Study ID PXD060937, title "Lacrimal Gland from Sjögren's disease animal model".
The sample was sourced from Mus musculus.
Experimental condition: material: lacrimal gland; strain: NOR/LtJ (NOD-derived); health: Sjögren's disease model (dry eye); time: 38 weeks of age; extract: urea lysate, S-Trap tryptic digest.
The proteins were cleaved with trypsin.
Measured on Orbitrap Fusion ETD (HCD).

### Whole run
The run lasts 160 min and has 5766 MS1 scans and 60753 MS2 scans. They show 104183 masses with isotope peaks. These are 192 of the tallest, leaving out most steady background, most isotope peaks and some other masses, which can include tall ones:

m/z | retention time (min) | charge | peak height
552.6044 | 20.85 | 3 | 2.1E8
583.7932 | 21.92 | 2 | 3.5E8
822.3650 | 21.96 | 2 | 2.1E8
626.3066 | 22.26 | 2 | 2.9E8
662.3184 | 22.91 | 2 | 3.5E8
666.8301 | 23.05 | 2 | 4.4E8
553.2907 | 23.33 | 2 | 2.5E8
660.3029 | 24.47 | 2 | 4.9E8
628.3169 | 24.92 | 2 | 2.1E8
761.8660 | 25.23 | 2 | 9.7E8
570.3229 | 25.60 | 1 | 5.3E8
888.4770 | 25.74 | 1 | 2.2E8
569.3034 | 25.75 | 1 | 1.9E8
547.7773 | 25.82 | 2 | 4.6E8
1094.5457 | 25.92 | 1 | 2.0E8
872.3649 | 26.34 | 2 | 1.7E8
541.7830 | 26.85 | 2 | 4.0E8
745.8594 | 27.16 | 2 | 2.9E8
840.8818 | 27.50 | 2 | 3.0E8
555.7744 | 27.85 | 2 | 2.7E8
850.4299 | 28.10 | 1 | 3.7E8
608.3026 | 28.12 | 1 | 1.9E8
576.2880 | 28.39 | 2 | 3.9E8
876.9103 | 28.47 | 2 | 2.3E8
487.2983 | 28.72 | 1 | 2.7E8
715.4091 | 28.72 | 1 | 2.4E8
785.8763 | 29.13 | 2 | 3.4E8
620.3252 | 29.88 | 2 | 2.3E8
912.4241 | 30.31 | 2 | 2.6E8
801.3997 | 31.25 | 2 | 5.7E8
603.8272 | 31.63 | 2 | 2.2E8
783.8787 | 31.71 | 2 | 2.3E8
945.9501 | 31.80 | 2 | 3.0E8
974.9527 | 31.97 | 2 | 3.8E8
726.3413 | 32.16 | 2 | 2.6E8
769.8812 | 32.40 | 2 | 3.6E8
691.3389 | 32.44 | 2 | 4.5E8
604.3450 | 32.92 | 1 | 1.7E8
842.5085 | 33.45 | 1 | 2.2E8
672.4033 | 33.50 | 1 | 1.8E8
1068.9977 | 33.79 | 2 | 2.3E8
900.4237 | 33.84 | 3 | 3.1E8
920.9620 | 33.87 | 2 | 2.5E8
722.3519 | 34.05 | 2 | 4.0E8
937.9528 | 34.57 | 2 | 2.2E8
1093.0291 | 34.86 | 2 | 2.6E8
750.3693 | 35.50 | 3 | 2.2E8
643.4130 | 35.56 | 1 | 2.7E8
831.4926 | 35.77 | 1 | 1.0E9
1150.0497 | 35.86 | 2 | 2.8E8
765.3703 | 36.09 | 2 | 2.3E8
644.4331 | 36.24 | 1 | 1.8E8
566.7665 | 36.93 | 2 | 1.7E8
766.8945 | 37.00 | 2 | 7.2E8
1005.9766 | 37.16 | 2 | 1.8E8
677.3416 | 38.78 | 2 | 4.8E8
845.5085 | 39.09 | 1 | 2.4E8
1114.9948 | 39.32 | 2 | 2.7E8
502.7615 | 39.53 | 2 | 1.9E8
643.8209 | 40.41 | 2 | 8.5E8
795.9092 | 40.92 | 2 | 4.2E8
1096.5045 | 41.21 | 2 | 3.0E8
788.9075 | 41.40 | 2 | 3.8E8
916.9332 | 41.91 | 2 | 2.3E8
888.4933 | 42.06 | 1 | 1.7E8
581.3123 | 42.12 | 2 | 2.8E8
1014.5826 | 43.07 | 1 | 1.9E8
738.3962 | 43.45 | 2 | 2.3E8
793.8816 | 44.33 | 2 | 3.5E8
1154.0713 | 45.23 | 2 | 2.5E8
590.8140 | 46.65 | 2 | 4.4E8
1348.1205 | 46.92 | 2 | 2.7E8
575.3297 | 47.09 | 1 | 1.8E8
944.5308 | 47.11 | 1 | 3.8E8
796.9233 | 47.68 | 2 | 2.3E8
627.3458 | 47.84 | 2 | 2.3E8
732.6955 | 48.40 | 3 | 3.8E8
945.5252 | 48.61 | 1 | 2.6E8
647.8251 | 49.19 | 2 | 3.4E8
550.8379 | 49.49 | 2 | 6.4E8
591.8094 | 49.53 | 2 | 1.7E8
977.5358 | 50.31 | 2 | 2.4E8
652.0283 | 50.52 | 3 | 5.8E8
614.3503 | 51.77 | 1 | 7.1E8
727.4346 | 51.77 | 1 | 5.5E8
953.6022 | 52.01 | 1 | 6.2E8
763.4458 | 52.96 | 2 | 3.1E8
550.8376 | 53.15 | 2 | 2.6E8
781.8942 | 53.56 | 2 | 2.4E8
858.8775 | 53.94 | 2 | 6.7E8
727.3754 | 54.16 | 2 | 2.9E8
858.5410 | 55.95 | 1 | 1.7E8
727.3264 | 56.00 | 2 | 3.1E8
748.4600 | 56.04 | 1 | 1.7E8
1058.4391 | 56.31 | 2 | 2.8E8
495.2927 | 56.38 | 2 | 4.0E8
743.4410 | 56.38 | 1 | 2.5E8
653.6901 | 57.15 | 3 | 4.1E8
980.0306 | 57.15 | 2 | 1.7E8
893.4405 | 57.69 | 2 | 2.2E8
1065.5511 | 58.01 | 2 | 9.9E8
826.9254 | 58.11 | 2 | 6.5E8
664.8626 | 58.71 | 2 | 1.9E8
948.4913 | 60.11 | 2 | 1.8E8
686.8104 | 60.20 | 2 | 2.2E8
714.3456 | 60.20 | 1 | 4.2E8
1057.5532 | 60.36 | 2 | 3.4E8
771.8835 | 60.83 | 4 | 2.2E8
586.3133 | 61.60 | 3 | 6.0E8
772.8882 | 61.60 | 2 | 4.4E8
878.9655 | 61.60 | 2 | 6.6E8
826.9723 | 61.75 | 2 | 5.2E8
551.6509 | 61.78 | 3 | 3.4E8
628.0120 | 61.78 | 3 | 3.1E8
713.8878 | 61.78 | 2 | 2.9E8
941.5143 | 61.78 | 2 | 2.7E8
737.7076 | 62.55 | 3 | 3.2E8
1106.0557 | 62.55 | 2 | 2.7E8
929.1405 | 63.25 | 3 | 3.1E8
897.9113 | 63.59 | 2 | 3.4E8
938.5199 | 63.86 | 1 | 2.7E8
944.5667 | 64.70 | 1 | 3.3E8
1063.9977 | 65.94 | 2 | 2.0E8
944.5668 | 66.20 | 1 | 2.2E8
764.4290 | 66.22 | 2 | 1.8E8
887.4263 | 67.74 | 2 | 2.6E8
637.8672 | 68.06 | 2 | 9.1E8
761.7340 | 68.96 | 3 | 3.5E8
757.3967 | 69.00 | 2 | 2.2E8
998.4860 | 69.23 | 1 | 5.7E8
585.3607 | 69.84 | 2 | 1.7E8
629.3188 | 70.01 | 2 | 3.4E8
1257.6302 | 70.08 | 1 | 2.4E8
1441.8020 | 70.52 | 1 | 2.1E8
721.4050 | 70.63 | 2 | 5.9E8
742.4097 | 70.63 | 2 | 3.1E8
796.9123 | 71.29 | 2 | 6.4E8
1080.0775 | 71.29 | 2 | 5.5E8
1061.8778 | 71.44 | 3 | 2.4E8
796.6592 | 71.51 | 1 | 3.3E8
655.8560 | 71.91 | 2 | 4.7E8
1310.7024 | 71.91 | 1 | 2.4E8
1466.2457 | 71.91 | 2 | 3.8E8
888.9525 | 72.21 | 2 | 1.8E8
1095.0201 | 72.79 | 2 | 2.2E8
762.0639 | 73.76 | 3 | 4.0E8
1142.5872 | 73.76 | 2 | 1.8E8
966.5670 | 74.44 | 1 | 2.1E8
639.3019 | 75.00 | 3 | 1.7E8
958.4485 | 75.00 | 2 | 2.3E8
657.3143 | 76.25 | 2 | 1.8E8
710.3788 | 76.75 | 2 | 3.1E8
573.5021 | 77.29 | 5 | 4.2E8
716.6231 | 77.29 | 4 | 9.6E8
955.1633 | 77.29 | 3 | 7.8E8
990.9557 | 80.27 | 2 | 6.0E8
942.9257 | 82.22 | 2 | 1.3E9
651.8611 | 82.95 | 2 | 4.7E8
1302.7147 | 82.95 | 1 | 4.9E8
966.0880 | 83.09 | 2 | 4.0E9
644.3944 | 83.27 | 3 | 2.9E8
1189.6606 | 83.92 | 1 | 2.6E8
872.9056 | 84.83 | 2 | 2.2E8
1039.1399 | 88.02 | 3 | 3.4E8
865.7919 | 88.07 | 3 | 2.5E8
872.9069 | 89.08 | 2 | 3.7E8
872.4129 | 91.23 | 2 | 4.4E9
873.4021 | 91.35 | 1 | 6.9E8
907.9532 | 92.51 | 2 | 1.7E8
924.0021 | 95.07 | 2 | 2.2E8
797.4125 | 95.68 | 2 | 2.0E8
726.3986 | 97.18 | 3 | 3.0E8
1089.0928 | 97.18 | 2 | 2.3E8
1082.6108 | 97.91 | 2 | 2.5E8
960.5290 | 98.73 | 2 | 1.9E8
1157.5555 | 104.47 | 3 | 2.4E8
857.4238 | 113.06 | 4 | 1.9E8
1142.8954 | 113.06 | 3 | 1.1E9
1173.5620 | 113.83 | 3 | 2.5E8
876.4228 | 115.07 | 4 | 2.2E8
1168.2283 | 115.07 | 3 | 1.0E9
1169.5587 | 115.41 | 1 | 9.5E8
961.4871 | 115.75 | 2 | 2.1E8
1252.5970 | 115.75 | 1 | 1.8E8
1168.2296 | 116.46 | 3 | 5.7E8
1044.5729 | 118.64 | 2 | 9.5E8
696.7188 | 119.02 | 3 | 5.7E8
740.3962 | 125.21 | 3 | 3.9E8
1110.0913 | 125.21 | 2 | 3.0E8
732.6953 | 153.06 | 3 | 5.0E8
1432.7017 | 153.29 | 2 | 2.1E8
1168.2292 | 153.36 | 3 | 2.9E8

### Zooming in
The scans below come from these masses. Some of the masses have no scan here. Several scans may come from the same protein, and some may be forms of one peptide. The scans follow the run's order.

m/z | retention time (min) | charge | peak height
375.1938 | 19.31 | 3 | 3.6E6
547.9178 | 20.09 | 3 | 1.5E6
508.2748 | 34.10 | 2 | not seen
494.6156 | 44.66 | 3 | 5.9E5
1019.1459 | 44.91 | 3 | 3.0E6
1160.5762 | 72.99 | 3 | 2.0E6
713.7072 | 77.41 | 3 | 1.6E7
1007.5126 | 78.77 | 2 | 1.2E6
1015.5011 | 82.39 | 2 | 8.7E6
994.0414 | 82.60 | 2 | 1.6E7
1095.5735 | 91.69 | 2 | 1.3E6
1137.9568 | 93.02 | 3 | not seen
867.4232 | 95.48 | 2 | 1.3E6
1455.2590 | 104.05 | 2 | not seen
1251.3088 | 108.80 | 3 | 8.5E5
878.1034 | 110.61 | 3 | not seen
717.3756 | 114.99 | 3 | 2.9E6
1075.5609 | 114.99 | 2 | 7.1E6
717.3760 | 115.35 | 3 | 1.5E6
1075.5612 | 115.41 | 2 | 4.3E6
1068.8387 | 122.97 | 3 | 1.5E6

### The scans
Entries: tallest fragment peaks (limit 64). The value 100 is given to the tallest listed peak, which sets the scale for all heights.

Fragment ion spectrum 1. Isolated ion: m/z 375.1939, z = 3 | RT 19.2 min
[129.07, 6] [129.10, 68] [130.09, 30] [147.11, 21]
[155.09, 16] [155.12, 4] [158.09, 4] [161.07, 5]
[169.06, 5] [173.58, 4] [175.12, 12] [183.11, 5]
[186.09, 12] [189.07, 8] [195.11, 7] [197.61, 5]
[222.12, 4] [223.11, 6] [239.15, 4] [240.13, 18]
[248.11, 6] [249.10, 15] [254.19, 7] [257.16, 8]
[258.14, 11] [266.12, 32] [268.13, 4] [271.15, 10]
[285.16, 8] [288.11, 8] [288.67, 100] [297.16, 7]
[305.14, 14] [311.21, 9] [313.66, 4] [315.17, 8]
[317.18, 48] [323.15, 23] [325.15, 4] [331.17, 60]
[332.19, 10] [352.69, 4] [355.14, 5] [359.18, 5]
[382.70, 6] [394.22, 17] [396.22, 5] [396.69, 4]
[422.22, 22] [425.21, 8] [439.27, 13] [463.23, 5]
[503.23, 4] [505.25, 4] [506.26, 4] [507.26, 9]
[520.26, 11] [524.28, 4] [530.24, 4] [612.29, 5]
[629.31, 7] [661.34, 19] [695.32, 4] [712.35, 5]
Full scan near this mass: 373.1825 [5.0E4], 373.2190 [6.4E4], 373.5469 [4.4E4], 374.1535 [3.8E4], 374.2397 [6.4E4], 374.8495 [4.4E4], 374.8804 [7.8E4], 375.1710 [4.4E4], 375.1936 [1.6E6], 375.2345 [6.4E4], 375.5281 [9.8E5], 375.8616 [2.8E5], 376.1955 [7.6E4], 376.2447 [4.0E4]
Best candidate: LYMNRNGQK [possible]
Protein: Vacuolar protein sorting-associated protein 18 homolog (Vps18, Q8R307), if the peptide is right
Marked peaks: 147.11 y(1) | 332.19 y(3) | 396.69 b(6)²⁺ | 425.21 b(7)²⁺ | 129.10 y(1)-H2O | 130.09 y(1)-NH3 | 257.16 y(2)-H2O | 258.14 y(2)-NH3 | 315.17 y(3)-NH3

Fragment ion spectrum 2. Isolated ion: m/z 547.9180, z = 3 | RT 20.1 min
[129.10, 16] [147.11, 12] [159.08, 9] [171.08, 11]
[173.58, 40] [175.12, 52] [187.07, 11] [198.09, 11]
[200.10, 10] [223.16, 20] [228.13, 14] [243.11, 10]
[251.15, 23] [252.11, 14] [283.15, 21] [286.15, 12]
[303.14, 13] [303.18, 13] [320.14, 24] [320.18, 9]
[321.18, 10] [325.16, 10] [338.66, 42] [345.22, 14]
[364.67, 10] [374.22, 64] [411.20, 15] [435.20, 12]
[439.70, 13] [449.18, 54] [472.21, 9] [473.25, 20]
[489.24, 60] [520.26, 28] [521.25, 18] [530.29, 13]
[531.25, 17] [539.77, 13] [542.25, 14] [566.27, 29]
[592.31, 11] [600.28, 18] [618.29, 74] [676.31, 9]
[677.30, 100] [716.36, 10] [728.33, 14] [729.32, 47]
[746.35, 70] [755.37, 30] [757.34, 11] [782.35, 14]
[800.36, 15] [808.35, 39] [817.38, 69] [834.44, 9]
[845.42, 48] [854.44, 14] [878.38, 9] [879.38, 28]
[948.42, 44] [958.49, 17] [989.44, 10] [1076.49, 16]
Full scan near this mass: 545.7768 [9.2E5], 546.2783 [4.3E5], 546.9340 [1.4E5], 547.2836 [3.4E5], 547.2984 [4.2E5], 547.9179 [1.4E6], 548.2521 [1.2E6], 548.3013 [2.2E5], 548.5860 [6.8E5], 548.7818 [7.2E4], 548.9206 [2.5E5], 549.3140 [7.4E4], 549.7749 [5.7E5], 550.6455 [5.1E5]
Best candidate: QSVNHQMAQEDAQR [confident]
Protein: Annexin A7 (Anxa7, Q07076)
Marked peaks: 175.12 y(1) | 303.18 y(2) | 374.22 y(3) | 489.24 y(4) | 618.29 y(5) | 746.35 y(6) | 817.38 y(7) | 948.42 y(8) | 1076.49 y(9) | 757.34 y(13)²⁺ | 566.27 b(5) | 286.15 y(2)-NH3 | 472.21 y(4)-NH3 | 600.28 y(5)-H2O | 728.33 y(6)-H2O | 729.32 y(6)-NH3 | 364.67 y(6)-H2O²⁺ | 800.36 y(7)-NH3 | 198.09 b(2)-H2O | 411.20 b(4)-H2O | 676.31 b(6)-H2O | 677.30 b(6)-NH3 | 338.66 b(6)-H2O²⁺ | 808.35 b(7)-NH3 | 879.38 b(8)-NH3 | 439.70 b(8)-H2O²⁺ | 542.25 prec-NH3³⁺ | 159.08 int. DA-CO | 187.07 int. DA | 200.10 int. AQ | 252.11 int. NH

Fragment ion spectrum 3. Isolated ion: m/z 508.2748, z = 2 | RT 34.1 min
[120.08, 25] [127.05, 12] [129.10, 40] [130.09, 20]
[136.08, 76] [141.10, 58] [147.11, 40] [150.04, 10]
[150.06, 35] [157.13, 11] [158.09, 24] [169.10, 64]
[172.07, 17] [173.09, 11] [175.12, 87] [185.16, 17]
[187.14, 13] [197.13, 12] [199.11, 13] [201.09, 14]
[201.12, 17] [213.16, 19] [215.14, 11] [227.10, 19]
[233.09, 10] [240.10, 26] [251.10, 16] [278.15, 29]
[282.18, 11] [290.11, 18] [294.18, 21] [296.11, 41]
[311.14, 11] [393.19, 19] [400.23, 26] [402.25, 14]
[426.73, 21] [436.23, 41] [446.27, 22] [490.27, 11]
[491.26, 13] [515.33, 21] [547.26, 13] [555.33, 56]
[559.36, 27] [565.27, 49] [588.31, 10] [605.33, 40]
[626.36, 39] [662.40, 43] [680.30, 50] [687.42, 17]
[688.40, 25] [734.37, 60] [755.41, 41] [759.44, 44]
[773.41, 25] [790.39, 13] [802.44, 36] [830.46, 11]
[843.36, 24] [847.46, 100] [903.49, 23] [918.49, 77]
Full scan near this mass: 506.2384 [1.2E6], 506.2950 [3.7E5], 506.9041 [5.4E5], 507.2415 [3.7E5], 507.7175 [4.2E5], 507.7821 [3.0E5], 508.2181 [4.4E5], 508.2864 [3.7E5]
Best candidate: PALETESLR [confident]
Protein: Selenoprotein S (Selenos, Q9BCZ4)
Marked peaks: 175.12 y(1) | 605.33 y(5) | 734.37 y(6) | 847.46 y(7) | 918.49 y(8) | 169.10 b(2) | 282.18 b(3) | 158.09 y(1)-NH3 | 141.10 a(2)

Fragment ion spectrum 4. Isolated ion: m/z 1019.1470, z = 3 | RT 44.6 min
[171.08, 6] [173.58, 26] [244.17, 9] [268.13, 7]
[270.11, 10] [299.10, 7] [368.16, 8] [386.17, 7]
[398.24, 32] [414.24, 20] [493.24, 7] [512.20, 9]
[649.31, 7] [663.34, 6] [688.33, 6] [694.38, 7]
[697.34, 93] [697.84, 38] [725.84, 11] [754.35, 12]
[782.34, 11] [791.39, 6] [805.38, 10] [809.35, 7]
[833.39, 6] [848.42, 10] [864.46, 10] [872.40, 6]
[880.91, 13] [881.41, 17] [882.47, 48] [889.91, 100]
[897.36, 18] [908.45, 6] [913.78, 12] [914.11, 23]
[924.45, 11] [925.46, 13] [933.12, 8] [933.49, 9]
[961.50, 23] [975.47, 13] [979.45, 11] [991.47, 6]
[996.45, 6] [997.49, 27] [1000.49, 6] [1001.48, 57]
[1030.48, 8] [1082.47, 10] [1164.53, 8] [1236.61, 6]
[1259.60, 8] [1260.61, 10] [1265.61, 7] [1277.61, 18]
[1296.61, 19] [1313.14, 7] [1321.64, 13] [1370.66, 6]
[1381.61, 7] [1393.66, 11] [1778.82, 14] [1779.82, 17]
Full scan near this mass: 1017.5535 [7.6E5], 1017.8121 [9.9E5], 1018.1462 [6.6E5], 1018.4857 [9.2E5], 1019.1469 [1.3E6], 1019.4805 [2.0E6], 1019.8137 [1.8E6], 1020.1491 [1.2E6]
Best candidate: no reliable match

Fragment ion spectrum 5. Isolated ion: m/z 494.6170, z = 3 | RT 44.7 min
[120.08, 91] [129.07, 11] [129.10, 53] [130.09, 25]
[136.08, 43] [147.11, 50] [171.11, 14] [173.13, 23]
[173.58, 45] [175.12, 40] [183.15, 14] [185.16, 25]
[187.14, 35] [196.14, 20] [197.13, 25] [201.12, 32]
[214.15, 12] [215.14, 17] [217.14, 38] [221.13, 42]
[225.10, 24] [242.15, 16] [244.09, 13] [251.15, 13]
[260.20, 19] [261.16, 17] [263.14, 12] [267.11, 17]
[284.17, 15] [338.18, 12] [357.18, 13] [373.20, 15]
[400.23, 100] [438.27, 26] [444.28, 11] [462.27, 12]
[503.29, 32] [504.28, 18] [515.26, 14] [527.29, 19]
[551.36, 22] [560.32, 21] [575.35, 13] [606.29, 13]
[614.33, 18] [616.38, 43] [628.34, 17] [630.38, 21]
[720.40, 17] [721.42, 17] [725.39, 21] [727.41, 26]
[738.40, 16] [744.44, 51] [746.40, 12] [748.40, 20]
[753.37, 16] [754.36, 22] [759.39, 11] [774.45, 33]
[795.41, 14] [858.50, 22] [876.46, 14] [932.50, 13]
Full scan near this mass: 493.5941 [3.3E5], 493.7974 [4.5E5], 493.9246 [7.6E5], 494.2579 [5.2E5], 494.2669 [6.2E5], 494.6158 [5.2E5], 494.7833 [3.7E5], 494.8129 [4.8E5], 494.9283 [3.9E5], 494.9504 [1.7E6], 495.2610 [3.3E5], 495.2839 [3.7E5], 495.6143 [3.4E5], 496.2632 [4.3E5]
Best candidate: LVSHLTSQLNELK [confident]
Protein: Inositol 1,4,5-trisphosphate-gated calcium channel ITPR3 (Itpr3, P70227)
Marked peaks: 147.11 y(1) | 260.20 y(2) | 503.29 y(4) | 616.38 y(5) | 744.44 y(6) | 932.50 y(8) | 738.40 b(7) | 129.10 y(1)-H2O | 130.09 y(1)-NH3 | 727.41 y(6)-NH3 | 720.40 b(7)-H2O | 185.16 a(2) | 338.18 int. SHL | 357.18 int. LNE

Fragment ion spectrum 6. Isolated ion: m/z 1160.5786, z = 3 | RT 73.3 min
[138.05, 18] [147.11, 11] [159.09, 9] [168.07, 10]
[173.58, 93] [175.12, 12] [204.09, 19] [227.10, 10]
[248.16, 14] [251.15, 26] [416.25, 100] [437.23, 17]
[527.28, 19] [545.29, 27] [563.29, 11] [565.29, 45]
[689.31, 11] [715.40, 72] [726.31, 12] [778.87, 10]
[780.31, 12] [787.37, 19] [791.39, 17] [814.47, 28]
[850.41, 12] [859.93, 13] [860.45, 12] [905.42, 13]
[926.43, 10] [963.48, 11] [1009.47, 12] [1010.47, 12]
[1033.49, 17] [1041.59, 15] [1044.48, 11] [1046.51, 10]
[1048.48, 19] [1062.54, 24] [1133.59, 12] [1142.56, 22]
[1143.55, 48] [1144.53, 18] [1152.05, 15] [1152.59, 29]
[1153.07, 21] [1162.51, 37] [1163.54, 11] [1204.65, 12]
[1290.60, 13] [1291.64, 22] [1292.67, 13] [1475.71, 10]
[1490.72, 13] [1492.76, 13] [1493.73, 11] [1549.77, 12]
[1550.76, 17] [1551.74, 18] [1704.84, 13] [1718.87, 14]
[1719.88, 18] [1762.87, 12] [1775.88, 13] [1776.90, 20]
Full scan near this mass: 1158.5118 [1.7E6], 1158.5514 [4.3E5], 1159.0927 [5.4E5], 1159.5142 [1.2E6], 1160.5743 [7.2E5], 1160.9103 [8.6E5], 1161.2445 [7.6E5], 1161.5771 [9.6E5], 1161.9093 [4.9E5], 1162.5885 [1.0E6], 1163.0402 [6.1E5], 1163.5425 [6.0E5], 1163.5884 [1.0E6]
Best candidate: LHWQPEGGQEQSLTLGPESNSYNLVGLEPATK [confident]
Protein: Collagen alpha-1(VII) chain (Col7a1, Q63870)
Marked peaks: 147.11 y(1) | 248.16 y(2) | 416.25 y(4) | 545.29 y(5) | 715.40 y(7) | 814.47 y(8) | 1041.59 y(10) | 1204.65 y(11) | 1492.76 y(14) | 1718.87 y(16) | 859.93 y(16)²⁺ | 1775.88 y(17) | 251.15 b(2) | 437.23 b(3) | 565.29 b(4) | 791.39 b(6) | 905.42 b(8) | 1033.49 b(9) | 1290.60 b(11) | 689.31 b(12)²⁺ | 1490.72 b(13) | 1704.84 b(15) | 527.28 y(5)-H2O | 1144.53 b(10)-H2O | 787.37 b(14)-H2O²⁺ | 227.10 int. PE | 159.09 W immonium | 1719.88 y(16) M+1 | 1776.90 y(17) M+1

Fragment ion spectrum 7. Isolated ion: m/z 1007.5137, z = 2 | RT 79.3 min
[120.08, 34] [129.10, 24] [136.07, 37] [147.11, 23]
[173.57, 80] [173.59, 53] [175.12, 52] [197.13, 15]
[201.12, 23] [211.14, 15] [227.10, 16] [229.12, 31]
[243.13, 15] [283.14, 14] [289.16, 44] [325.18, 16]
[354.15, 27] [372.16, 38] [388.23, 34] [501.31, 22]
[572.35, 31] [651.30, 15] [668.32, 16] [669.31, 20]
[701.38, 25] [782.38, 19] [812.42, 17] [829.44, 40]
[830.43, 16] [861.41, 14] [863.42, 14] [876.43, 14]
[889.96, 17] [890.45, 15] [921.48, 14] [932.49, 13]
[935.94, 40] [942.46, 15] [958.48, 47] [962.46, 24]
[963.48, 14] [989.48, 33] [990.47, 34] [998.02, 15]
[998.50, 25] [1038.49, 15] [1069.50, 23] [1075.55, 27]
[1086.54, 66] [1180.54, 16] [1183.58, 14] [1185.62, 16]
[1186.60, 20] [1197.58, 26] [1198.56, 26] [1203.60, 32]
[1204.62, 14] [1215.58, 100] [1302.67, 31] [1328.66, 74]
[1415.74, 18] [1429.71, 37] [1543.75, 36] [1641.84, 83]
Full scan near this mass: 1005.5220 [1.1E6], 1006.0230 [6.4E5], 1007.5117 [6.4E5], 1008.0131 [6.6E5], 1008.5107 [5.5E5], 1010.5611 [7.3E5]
Best candidate: IDLENTLEQEQEALVNR [probable]
Protein: Coiled-coil domain-containing protein 6 (Ccdc6, D3YZP9)
Marked peaks: 175.12 y(1) | 289.16 y(2) | 388.23 y(3) | 501.31 y(4) | 572.35 y(5) | 701.38 y(6) | 829.44 y(7) | 958.48 y(8) | 1086.54 y(9) | 1215.58 y(10) | 1328.66 y(11) | 1429.71 y(12) | 1543.75 y(13) | 229.12 b(2) | 812.42 y(7)-NH3 | 1069.50 y(9)-NH3 | 1197.58 y(10)-H2O | 1198.56 y(10)-NH3 | 942.46 y(16)-NH3²⁺ | 668.32 b(6)-H2O | 669.31 b(6)-NH3 | 782.38 b(7)-NH3 | 1038.49 b(9)-H2O | 201.12 a(2) | 998.50 prec-H2O²⁺ | 243.13 int. LE

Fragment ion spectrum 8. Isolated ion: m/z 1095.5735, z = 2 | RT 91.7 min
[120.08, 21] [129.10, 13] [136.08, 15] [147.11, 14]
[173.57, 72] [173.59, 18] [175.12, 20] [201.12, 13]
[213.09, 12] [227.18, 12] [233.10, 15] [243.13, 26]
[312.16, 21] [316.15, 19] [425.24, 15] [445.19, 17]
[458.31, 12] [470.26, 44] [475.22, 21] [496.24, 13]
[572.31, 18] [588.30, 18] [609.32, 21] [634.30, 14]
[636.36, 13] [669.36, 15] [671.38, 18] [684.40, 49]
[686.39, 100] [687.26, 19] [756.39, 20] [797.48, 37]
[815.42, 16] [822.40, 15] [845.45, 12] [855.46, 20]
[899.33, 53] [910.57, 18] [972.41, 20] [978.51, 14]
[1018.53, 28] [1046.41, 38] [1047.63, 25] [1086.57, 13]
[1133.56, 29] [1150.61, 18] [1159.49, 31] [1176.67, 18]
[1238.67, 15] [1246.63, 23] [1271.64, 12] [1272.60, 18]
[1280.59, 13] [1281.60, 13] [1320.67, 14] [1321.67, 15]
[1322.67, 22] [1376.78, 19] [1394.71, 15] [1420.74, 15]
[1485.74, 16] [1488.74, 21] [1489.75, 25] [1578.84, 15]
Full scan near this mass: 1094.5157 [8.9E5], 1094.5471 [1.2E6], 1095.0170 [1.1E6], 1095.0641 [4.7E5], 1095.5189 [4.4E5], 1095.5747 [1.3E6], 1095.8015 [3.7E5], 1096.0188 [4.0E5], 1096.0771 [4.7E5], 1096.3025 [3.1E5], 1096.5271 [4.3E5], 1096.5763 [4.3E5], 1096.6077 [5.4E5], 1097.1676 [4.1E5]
Best candidate: FSISTDYSLEHILPELGIR [confident]
Protein: Serine protease inhibitor A3G (Serpina3g, Q5I2A0) (or a close relative)
Marked peaks: 175.12 y(1) | 458.31 y(4) | 684.40 y(6) | 797.48 y(7) | 910.57 y(8) | 1047.63 y(9) | 1176.67 y(10) | 1376.78 y(12) | 1280.59 b(11) | 1488.74 b(13)-H2O | 1086.57 prec-H2O²⁺ | 120.08 F immonium | 136.08 Y immonium | 1281.60 b(11) M+1 | 1489.75 b(13)-H2O M+1

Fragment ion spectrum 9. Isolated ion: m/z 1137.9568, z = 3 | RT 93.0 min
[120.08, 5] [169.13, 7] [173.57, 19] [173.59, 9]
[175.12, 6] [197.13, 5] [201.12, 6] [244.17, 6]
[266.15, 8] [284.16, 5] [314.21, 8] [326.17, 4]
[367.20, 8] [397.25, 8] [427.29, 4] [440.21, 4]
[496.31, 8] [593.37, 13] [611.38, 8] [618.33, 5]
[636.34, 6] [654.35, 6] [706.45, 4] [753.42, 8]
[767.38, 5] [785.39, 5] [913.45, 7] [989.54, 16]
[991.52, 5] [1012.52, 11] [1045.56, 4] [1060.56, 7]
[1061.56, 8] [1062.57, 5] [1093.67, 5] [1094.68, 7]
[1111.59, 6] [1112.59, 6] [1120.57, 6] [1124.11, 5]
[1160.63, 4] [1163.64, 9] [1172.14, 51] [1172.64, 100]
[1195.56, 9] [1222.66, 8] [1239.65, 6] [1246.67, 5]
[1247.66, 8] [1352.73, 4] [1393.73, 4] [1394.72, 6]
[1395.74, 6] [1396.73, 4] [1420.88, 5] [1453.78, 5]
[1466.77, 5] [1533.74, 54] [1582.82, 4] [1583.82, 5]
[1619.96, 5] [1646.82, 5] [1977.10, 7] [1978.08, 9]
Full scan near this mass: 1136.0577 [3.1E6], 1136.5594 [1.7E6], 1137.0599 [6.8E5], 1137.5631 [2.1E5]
Best candidate: EGAPVSIVITTPPATPALLETLQVVQSGEHSLR picked at isotope +1 [probable]
Protein: Collagen alpha-1(VII) chain (Col7a1, Q63870)
Marked peaks: 175.12 y(1) | 785.39 y(7) | 913.45 y(8) | 1012.52 y(9) | 1111.59 y(10) | 1239.65 y(11) | 1352.73 y(12) | 1453.78 y(13) | 1582.82 y(14) | 1977.10 y(18) | 1172.14 y(22)²⁺ | 1222.66 y(23)²⁺ | 654.35 b(7) | 753.42 b(8) | 767.38 y(7)-H2O | 1163.64 y(22)-NH3²⁺ | 636.34 b(7)-H2O | 266.15 int. PPA | 284.16 int. PVS | 314.21 int. VIT | 367.20 int. TPPA | 397.25 int. PVSI | 427.29 int. IVIT | 496.31 int. PVSIV | 1112.59 y(10) M+1 | 1172.64 y(22)²⁺ M+1 | 1583.82 y(14) M+1 | 1978.08 y(18) M+1

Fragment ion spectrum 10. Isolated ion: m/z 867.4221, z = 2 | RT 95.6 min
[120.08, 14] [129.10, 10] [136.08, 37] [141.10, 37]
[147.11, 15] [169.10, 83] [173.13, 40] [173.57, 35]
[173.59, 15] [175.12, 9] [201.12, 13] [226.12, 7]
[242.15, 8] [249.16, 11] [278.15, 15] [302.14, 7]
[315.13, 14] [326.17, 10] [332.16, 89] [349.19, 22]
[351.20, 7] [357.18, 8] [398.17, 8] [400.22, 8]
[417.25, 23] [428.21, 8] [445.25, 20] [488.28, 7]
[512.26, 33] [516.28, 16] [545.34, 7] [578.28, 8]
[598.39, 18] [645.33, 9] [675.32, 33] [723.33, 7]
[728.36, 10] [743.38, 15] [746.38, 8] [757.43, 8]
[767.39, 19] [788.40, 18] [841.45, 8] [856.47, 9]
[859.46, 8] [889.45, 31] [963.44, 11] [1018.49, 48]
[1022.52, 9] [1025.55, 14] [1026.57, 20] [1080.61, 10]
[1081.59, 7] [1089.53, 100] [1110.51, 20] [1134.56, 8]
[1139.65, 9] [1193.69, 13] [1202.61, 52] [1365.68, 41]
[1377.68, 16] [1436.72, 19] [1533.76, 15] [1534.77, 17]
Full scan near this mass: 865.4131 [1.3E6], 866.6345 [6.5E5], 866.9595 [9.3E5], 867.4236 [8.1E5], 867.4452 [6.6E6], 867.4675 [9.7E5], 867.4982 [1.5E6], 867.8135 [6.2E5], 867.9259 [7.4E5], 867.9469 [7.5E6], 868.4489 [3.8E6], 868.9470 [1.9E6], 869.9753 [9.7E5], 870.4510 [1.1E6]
Best candidate: [Acetyl]-AGVSPAVFGC[Methylthio]PDVTLGR [probable]
Protein: Serine protease inhibitor A3G (Serpina3g, Q5I2A0) (or a close relative)
Marked peaks: 175.12 y(1) | 545.34 y(5) | 757.43 y(7) | 963.44 y(9) | 1110.51 y(10) | 1377.68 y(13) | 357.18 b(4) | 242.15 a(3) | 120.08 F immonium
Probable co-eluting peptide: SIPAYLAETLYYAMK [z=2] - 147.11 y(1) | 201.12 b(2) | 278.15 y(2) | 349.19 y(3) | 512.26 y(4) | 675.32 y(5) | 788.40 y(6) | 889.45 y(7) | 1018.49 y(8) | 1089.53 y(9) | 1202.61 y(10) | 1365.68 y(11) | 1436.72 y(12)

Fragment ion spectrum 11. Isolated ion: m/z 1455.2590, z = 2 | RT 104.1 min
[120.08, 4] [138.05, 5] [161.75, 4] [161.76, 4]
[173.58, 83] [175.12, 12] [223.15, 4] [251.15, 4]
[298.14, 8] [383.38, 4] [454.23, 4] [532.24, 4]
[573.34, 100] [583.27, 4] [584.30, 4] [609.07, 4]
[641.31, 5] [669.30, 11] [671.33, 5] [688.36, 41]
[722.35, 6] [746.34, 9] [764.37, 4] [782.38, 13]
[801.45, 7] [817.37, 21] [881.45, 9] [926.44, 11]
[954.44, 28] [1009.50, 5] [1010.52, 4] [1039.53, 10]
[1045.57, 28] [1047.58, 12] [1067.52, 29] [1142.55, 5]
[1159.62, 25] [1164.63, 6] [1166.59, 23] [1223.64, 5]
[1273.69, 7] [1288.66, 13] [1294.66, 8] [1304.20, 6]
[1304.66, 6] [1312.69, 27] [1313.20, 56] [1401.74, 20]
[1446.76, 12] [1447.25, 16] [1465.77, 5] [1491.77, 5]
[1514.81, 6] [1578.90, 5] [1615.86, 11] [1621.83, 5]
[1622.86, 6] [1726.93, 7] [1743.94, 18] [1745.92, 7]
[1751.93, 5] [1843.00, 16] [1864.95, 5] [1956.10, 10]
Best candidate: LGDPAEYAHLVQTIIENPFLN[Deamidated]GEVIR [confident]
Protein: 3-hydroxyacyl-CoA dehydrogenase type-2 (Hsd17b10, A2AFQ2)
Marked peaks: 175.12 y(1) | 573.34 y(5) | 688.36 y(6) | 801.45 y(7) | 1045.57 y(9) | 1159.62 y(10) | 1288.66 y(11) | 1401.74 y(12) | 1514.81 y(13) | 1615.86 y(14) | 1743.94 y(15) | 1843.00 y(16) | 1956.10 y(17) | 1312.69 y(23)²⁺ | 454.23 b(5) | 583.27 b(6) | 746.34 b(7) | 817.37 b(8) | 954.44 b(9) | 1067.52 b(10) | 1166.59 b(11) | 1294.66 b(12) | 1621.83 b(15) | 1864.95 b(17) | 671.33 y(6)-NH3 | 1726.93 y(15)-NH3 | 1491.77 b(14)-NH3 | 926.44 a(9) | 1446.76 prec-NH3²⁺ | 223.15 int. HL-CO | 251.15 int. HL | 298.14 int. PAE | 532.24 int. PAEYA | 669.30 int. PAEYAH | 120.08 F immonium | 1313.20 y(23)²⁺ M+1

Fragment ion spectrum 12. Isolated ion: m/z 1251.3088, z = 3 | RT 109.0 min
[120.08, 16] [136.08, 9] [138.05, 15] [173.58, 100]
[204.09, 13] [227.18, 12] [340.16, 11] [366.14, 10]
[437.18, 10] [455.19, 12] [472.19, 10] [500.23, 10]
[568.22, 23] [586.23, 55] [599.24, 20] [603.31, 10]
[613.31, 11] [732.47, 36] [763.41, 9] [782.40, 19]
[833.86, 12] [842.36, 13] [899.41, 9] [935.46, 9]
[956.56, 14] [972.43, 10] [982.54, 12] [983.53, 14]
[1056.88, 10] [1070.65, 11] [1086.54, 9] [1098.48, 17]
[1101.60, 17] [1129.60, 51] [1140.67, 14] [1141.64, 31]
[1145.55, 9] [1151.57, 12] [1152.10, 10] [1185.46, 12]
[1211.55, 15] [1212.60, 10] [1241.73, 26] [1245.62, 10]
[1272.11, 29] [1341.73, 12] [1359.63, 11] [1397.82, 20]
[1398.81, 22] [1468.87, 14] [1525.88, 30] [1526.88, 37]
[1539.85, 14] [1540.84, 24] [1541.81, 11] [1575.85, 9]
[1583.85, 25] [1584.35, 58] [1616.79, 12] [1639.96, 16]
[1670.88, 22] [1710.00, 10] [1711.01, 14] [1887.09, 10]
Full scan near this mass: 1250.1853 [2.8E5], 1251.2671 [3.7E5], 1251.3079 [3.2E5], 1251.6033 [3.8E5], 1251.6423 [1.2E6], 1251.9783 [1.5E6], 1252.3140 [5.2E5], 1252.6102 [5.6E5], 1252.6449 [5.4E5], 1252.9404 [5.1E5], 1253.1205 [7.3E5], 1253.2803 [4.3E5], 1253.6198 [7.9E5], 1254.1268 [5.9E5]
Best candidate: MDGGPGAPGSGDNAPTTEALFVALGAGVTALSHPLLYVK [probable]
Protein: Mitochondrial carrier homolog 1 (Mtch1, Q791T5)
Marked peaks: 732.47 y(6) | 956.56 y(8) | 1241.73 y(11) | 1397.82 y(13) | 1468.87 y(14) | 1525.88 y(15) | 1710.00 y(17) | 1583.85 y(32)²⁺ | 586.23 b(7) | 568.22 b(7)-H2O | 120.08 F immonium | 136.08 Y immonium | 1398.81 y(13) M+1 | 1526.88 y(15) M+1 | 1584.35 y(32)²⁺ M+1 | 1711.01 y(17) M+1

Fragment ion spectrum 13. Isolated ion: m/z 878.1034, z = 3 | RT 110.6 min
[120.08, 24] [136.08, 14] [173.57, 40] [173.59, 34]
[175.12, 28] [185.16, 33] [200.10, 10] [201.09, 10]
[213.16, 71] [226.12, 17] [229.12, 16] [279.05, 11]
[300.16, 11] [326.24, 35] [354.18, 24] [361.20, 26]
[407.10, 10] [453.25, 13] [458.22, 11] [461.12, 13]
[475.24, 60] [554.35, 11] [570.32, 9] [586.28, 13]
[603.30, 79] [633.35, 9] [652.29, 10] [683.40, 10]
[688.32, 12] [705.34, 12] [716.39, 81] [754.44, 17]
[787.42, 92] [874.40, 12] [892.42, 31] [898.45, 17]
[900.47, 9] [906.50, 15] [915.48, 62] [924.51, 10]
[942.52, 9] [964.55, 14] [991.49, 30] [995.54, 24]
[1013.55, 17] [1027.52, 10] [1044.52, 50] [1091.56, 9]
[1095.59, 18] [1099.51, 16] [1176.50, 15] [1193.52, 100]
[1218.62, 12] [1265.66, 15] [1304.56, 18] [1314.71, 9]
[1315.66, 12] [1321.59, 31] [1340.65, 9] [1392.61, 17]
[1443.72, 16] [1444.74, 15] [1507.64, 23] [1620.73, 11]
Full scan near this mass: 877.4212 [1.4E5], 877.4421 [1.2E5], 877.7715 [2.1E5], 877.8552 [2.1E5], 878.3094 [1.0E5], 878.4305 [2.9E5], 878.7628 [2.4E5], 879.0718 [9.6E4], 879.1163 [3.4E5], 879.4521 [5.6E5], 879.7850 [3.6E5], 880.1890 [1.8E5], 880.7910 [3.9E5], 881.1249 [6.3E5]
Best candidate: EALAQC[Methylthio]VLAEIPQQVVGYFNTYK picked at isotope +2 [possible]
Protein: Copine-3 (Cpne3, Q8BT60), if the peptide is right
Marked peaks: 892.42 y(7) | 991.49 y(8) | 1218.62 y(10) | 1443.72 y(12) | 201.09 b(2) | 874.40 b(8) | 120.08 F immonium | 136.08 Y immonium

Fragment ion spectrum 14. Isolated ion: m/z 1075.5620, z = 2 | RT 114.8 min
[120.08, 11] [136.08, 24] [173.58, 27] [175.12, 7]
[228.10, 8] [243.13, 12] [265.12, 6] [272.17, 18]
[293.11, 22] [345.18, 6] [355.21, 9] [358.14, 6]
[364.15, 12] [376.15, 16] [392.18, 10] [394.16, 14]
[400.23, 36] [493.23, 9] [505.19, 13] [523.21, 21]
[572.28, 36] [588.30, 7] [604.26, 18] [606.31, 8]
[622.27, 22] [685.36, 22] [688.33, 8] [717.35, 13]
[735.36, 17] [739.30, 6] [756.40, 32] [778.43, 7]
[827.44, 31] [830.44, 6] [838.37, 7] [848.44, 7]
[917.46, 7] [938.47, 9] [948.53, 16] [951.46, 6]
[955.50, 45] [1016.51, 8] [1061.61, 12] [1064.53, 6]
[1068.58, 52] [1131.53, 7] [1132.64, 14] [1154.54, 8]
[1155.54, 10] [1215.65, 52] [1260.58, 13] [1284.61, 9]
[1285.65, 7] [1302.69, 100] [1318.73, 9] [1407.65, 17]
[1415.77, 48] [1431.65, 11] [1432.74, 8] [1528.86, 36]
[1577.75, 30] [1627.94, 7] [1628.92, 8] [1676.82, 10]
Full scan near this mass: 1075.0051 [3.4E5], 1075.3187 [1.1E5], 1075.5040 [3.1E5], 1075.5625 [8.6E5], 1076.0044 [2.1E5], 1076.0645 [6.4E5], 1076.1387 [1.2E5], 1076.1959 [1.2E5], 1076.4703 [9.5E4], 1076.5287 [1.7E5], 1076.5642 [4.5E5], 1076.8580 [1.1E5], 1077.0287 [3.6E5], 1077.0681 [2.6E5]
Best candidate: ETYEVLLSFIQAALGDQPR [confident]
Protein: U5 small nuclear ribonucleoprotein 200 kDa helicase (Snrnp200, Q6P4T2)
Marked peaks: 175.12 y(1) | 272.17 y(2) | 400.23 y(3) | 572.28 y(5) | 685.36 y(6) | 756.40 y(7) | 827.44 y(8) | 955.50 y(9) | 1068.58 y(10) | 1215.65 y(11) | 1302.69 y(12) | 1415.77 y(13) | 1528.86 y(14) | 1627.94 y(15) | 394.16 b(3) | 523.21 b(4) | 622.27 b(5) | 735.36 b(6) | 848.44 b(7) | 938.47 y(9)-NH3 | 1285.65 y(12)-NH3 | 376.15 b(3)-H2O | 505.19 b(4)-H2O | 604.26 b(5)-H2O | 717.35 b(6)-H2O | 830.44 b(7)-H2O | 917.46 b(8)-H2O | 1064.53 b(9)-H2O | 265.12 int. TY | 293.11 int. YE | 392.18 int. YEV | 493.23 int. TYEV | 120.08 F immonium | 136.08 Y immonium

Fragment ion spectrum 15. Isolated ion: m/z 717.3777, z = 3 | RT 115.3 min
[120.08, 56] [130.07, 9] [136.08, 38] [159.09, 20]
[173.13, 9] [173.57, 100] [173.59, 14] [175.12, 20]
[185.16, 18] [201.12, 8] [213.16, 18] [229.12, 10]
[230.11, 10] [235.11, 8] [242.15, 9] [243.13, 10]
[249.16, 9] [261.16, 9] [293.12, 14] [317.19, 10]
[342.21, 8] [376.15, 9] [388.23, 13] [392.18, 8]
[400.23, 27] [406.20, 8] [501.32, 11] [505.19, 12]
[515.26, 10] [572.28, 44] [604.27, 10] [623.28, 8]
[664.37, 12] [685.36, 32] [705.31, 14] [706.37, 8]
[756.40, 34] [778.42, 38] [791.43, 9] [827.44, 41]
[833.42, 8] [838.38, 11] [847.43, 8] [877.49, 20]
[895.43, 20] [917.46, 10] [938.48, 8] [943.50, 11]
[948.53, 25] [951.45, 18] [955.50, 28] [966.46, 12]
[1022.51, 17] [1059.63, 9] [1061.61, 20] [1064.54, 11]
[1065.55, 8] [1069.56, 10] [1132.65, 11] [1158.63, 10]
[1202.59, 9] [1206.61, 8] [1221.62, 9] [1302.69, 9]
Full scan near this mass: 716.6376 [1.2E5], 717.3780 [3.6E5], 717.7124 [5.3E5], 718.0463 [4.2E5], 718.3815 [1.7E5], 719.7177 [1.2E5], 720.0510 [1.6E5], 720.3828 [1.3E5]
Same neutral mass as scan 14, in a different charge state and at about the same time. Shared peaks include scan 14's y(1), y(3), y(5), y(6), y(7), y(8), y(9) and y(12).
Best candidate: ETYEVLLSFIQAALGDQPR [confident]
Protein: U5 small nuclear ribonucleoprotein 200 kDa helicase (Snrnp200, Q6P4T2)
Marked peaks: 175.12 y(1) | 400.23 y(3) | 515.26 y(4) | 572.28 y(5) | 685.36 y(6) | 756.40 y(7) | 827.44 y(8) | 955.50 y(9) | 1302.69 y(12) | 938.48 y(9)-NH3 | 376.15 b(3)-H2O | 505.19 b(4)-H2O | 917.46 b(8)-H2O | 1064.54 b(9)-H2O | 242.15 int. ALG | 392.18 int. YEV | 120.08 F immonium | 136.08 Y immonium

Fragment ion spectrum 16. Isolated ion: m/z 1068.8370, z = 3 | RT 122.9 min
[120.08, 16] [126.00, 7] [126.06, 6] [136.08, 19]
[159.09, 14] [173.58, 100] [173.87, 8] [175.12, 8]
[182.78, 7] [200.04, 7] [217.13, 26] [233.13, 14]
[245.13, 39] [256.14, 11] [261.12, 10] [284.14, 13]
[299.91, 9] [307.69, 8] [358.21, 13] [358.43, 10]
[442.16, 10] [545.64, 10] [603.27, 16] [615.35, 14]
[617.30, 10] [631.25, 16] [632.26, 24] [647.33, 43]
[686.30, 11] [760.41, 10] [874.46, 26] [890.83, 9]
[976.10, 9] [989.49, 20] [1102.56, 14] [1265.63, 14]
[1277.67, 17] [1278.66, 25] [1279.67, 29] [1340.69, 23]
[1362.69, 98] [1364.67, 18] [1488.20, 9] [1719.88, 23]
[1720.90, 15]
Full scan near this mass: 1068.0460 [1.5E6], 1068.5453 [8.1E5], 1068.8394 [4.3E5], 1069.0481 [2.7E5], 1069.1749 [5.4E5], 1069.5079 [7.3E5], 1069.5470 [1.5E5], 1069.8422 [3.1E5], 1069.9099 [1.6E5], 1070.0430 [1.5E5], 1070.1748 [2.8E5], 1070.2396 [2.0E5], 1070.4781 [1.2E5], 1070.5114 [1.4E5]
Best candidate: EQSDFC[Methylthio]PWYIGLPFIPYLDNLPNFNR [probable]
Protein: Eukaryotic peptide chain release factor GTP-binding subunit ERF3A (Gspt1, Q8R050)
Marked peaks: 175.12 y(1) | 647.33 y(5) | 760.41 y(6) | 874.46 y(7) | 989.49 y(8) | 1102.56 y(9) | 1265.63 y(10) | 1362.69 y(11) | 1719.88 y(14) | 1364.67 y(22)-NH3²⁺ | 442.16 b(4)-H2O | 358.21 int. LPF | 120.08 F immonium | 136.08 Y immonium | 159.09 W immonium

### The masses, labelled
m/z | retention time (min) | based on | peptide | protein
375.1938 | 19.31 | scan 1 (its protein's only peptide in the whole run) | LYMNRNGQK (only a guess) | Vps18, if the peptide is right (rests on one peptide)
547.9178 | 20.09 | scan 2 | QSVNHQMAQEDAQR | Anxa7
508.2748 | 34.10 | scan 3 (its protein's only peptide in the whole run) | PALETESLR | Selenos (rests on one peptide)
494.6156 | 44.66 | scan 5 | LVSHLTSQLNELK | Itpr3
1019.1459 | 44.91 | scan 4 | no label | -
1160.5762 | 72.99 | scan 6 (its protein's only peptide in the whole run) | LHWQPEGGQEQSLTLGPESNSYNLVGLEPATK | Col7a1 (rests on one peptide)
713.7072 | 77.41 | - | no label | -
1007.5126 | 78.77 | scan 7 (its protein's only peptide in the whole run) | IDLENTLEQEQEALVNR | Ccdc6 (rests on one peptide)
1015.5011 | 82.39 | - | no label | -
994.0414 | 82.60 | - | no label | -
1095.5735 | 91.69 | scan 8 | FSISTDYSLEHILPELGIR | Serpina3g (or a close relative)
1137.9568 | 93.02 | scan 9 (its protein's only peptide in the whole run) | EGAPVSIVITTPPATPALLETLQVVQSGEHSLR picked at isotope +1 | Col7a1 (rests on one peptide)
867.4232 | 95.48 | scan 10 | [Acetyl]-AGVSPAVFGC[Methylthio]PDVTLGR | Serpina3g (or a close relative)
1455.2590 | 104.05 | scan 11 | LGDPAEYAHLVQTIIENPFLN[Deamidated]GEVIR | Hsd17b10
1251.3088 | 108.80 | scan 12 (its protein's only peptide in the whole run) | MDGGPGAPGSGDNAPTTEALFVALGAGVTALSHPLLYVK | Mtch1 (rests on one peptide)
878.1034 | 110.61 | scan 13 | EALAQC[Methylthio]VLAEIPQQVVGYFNTYK picked at isotope +2 (only a guess) | Cpne3, if the peptide is right
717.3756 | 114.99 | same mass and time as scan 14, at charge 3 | ETYEVLLSFIQAALGDQPR | Snrnp200
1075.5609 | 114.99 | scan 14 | ETYEVLLSFIQAALGDQPR | Snrnp200
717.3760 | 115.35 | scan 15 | ETYEVLLSFIQAALGDQPR | Snrnp200
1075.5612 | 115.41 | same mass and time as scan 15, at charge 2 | ETYEVLLSFIQAALGDQPR | Snrnp200
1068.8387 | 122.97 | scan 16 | EQSDFC[Methylthio]PWYIGLPFIPYLDNLPNFNR | Gspt1

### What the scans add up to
- Scans 6 and 9: 2 peptides of Collagen alpha-1(VII) chain (Col7a1, Q63870). These scans cover residues 853-885 and 899-930 of its 2944 residues.
- Scans 8 and 10: 2 peptides of Serine protease inhibitor A3G (Serpina3g, Q5I2A0). These scans cover residues 2-18 and 304-322 of its 440 residues. Each could also come from a close relative.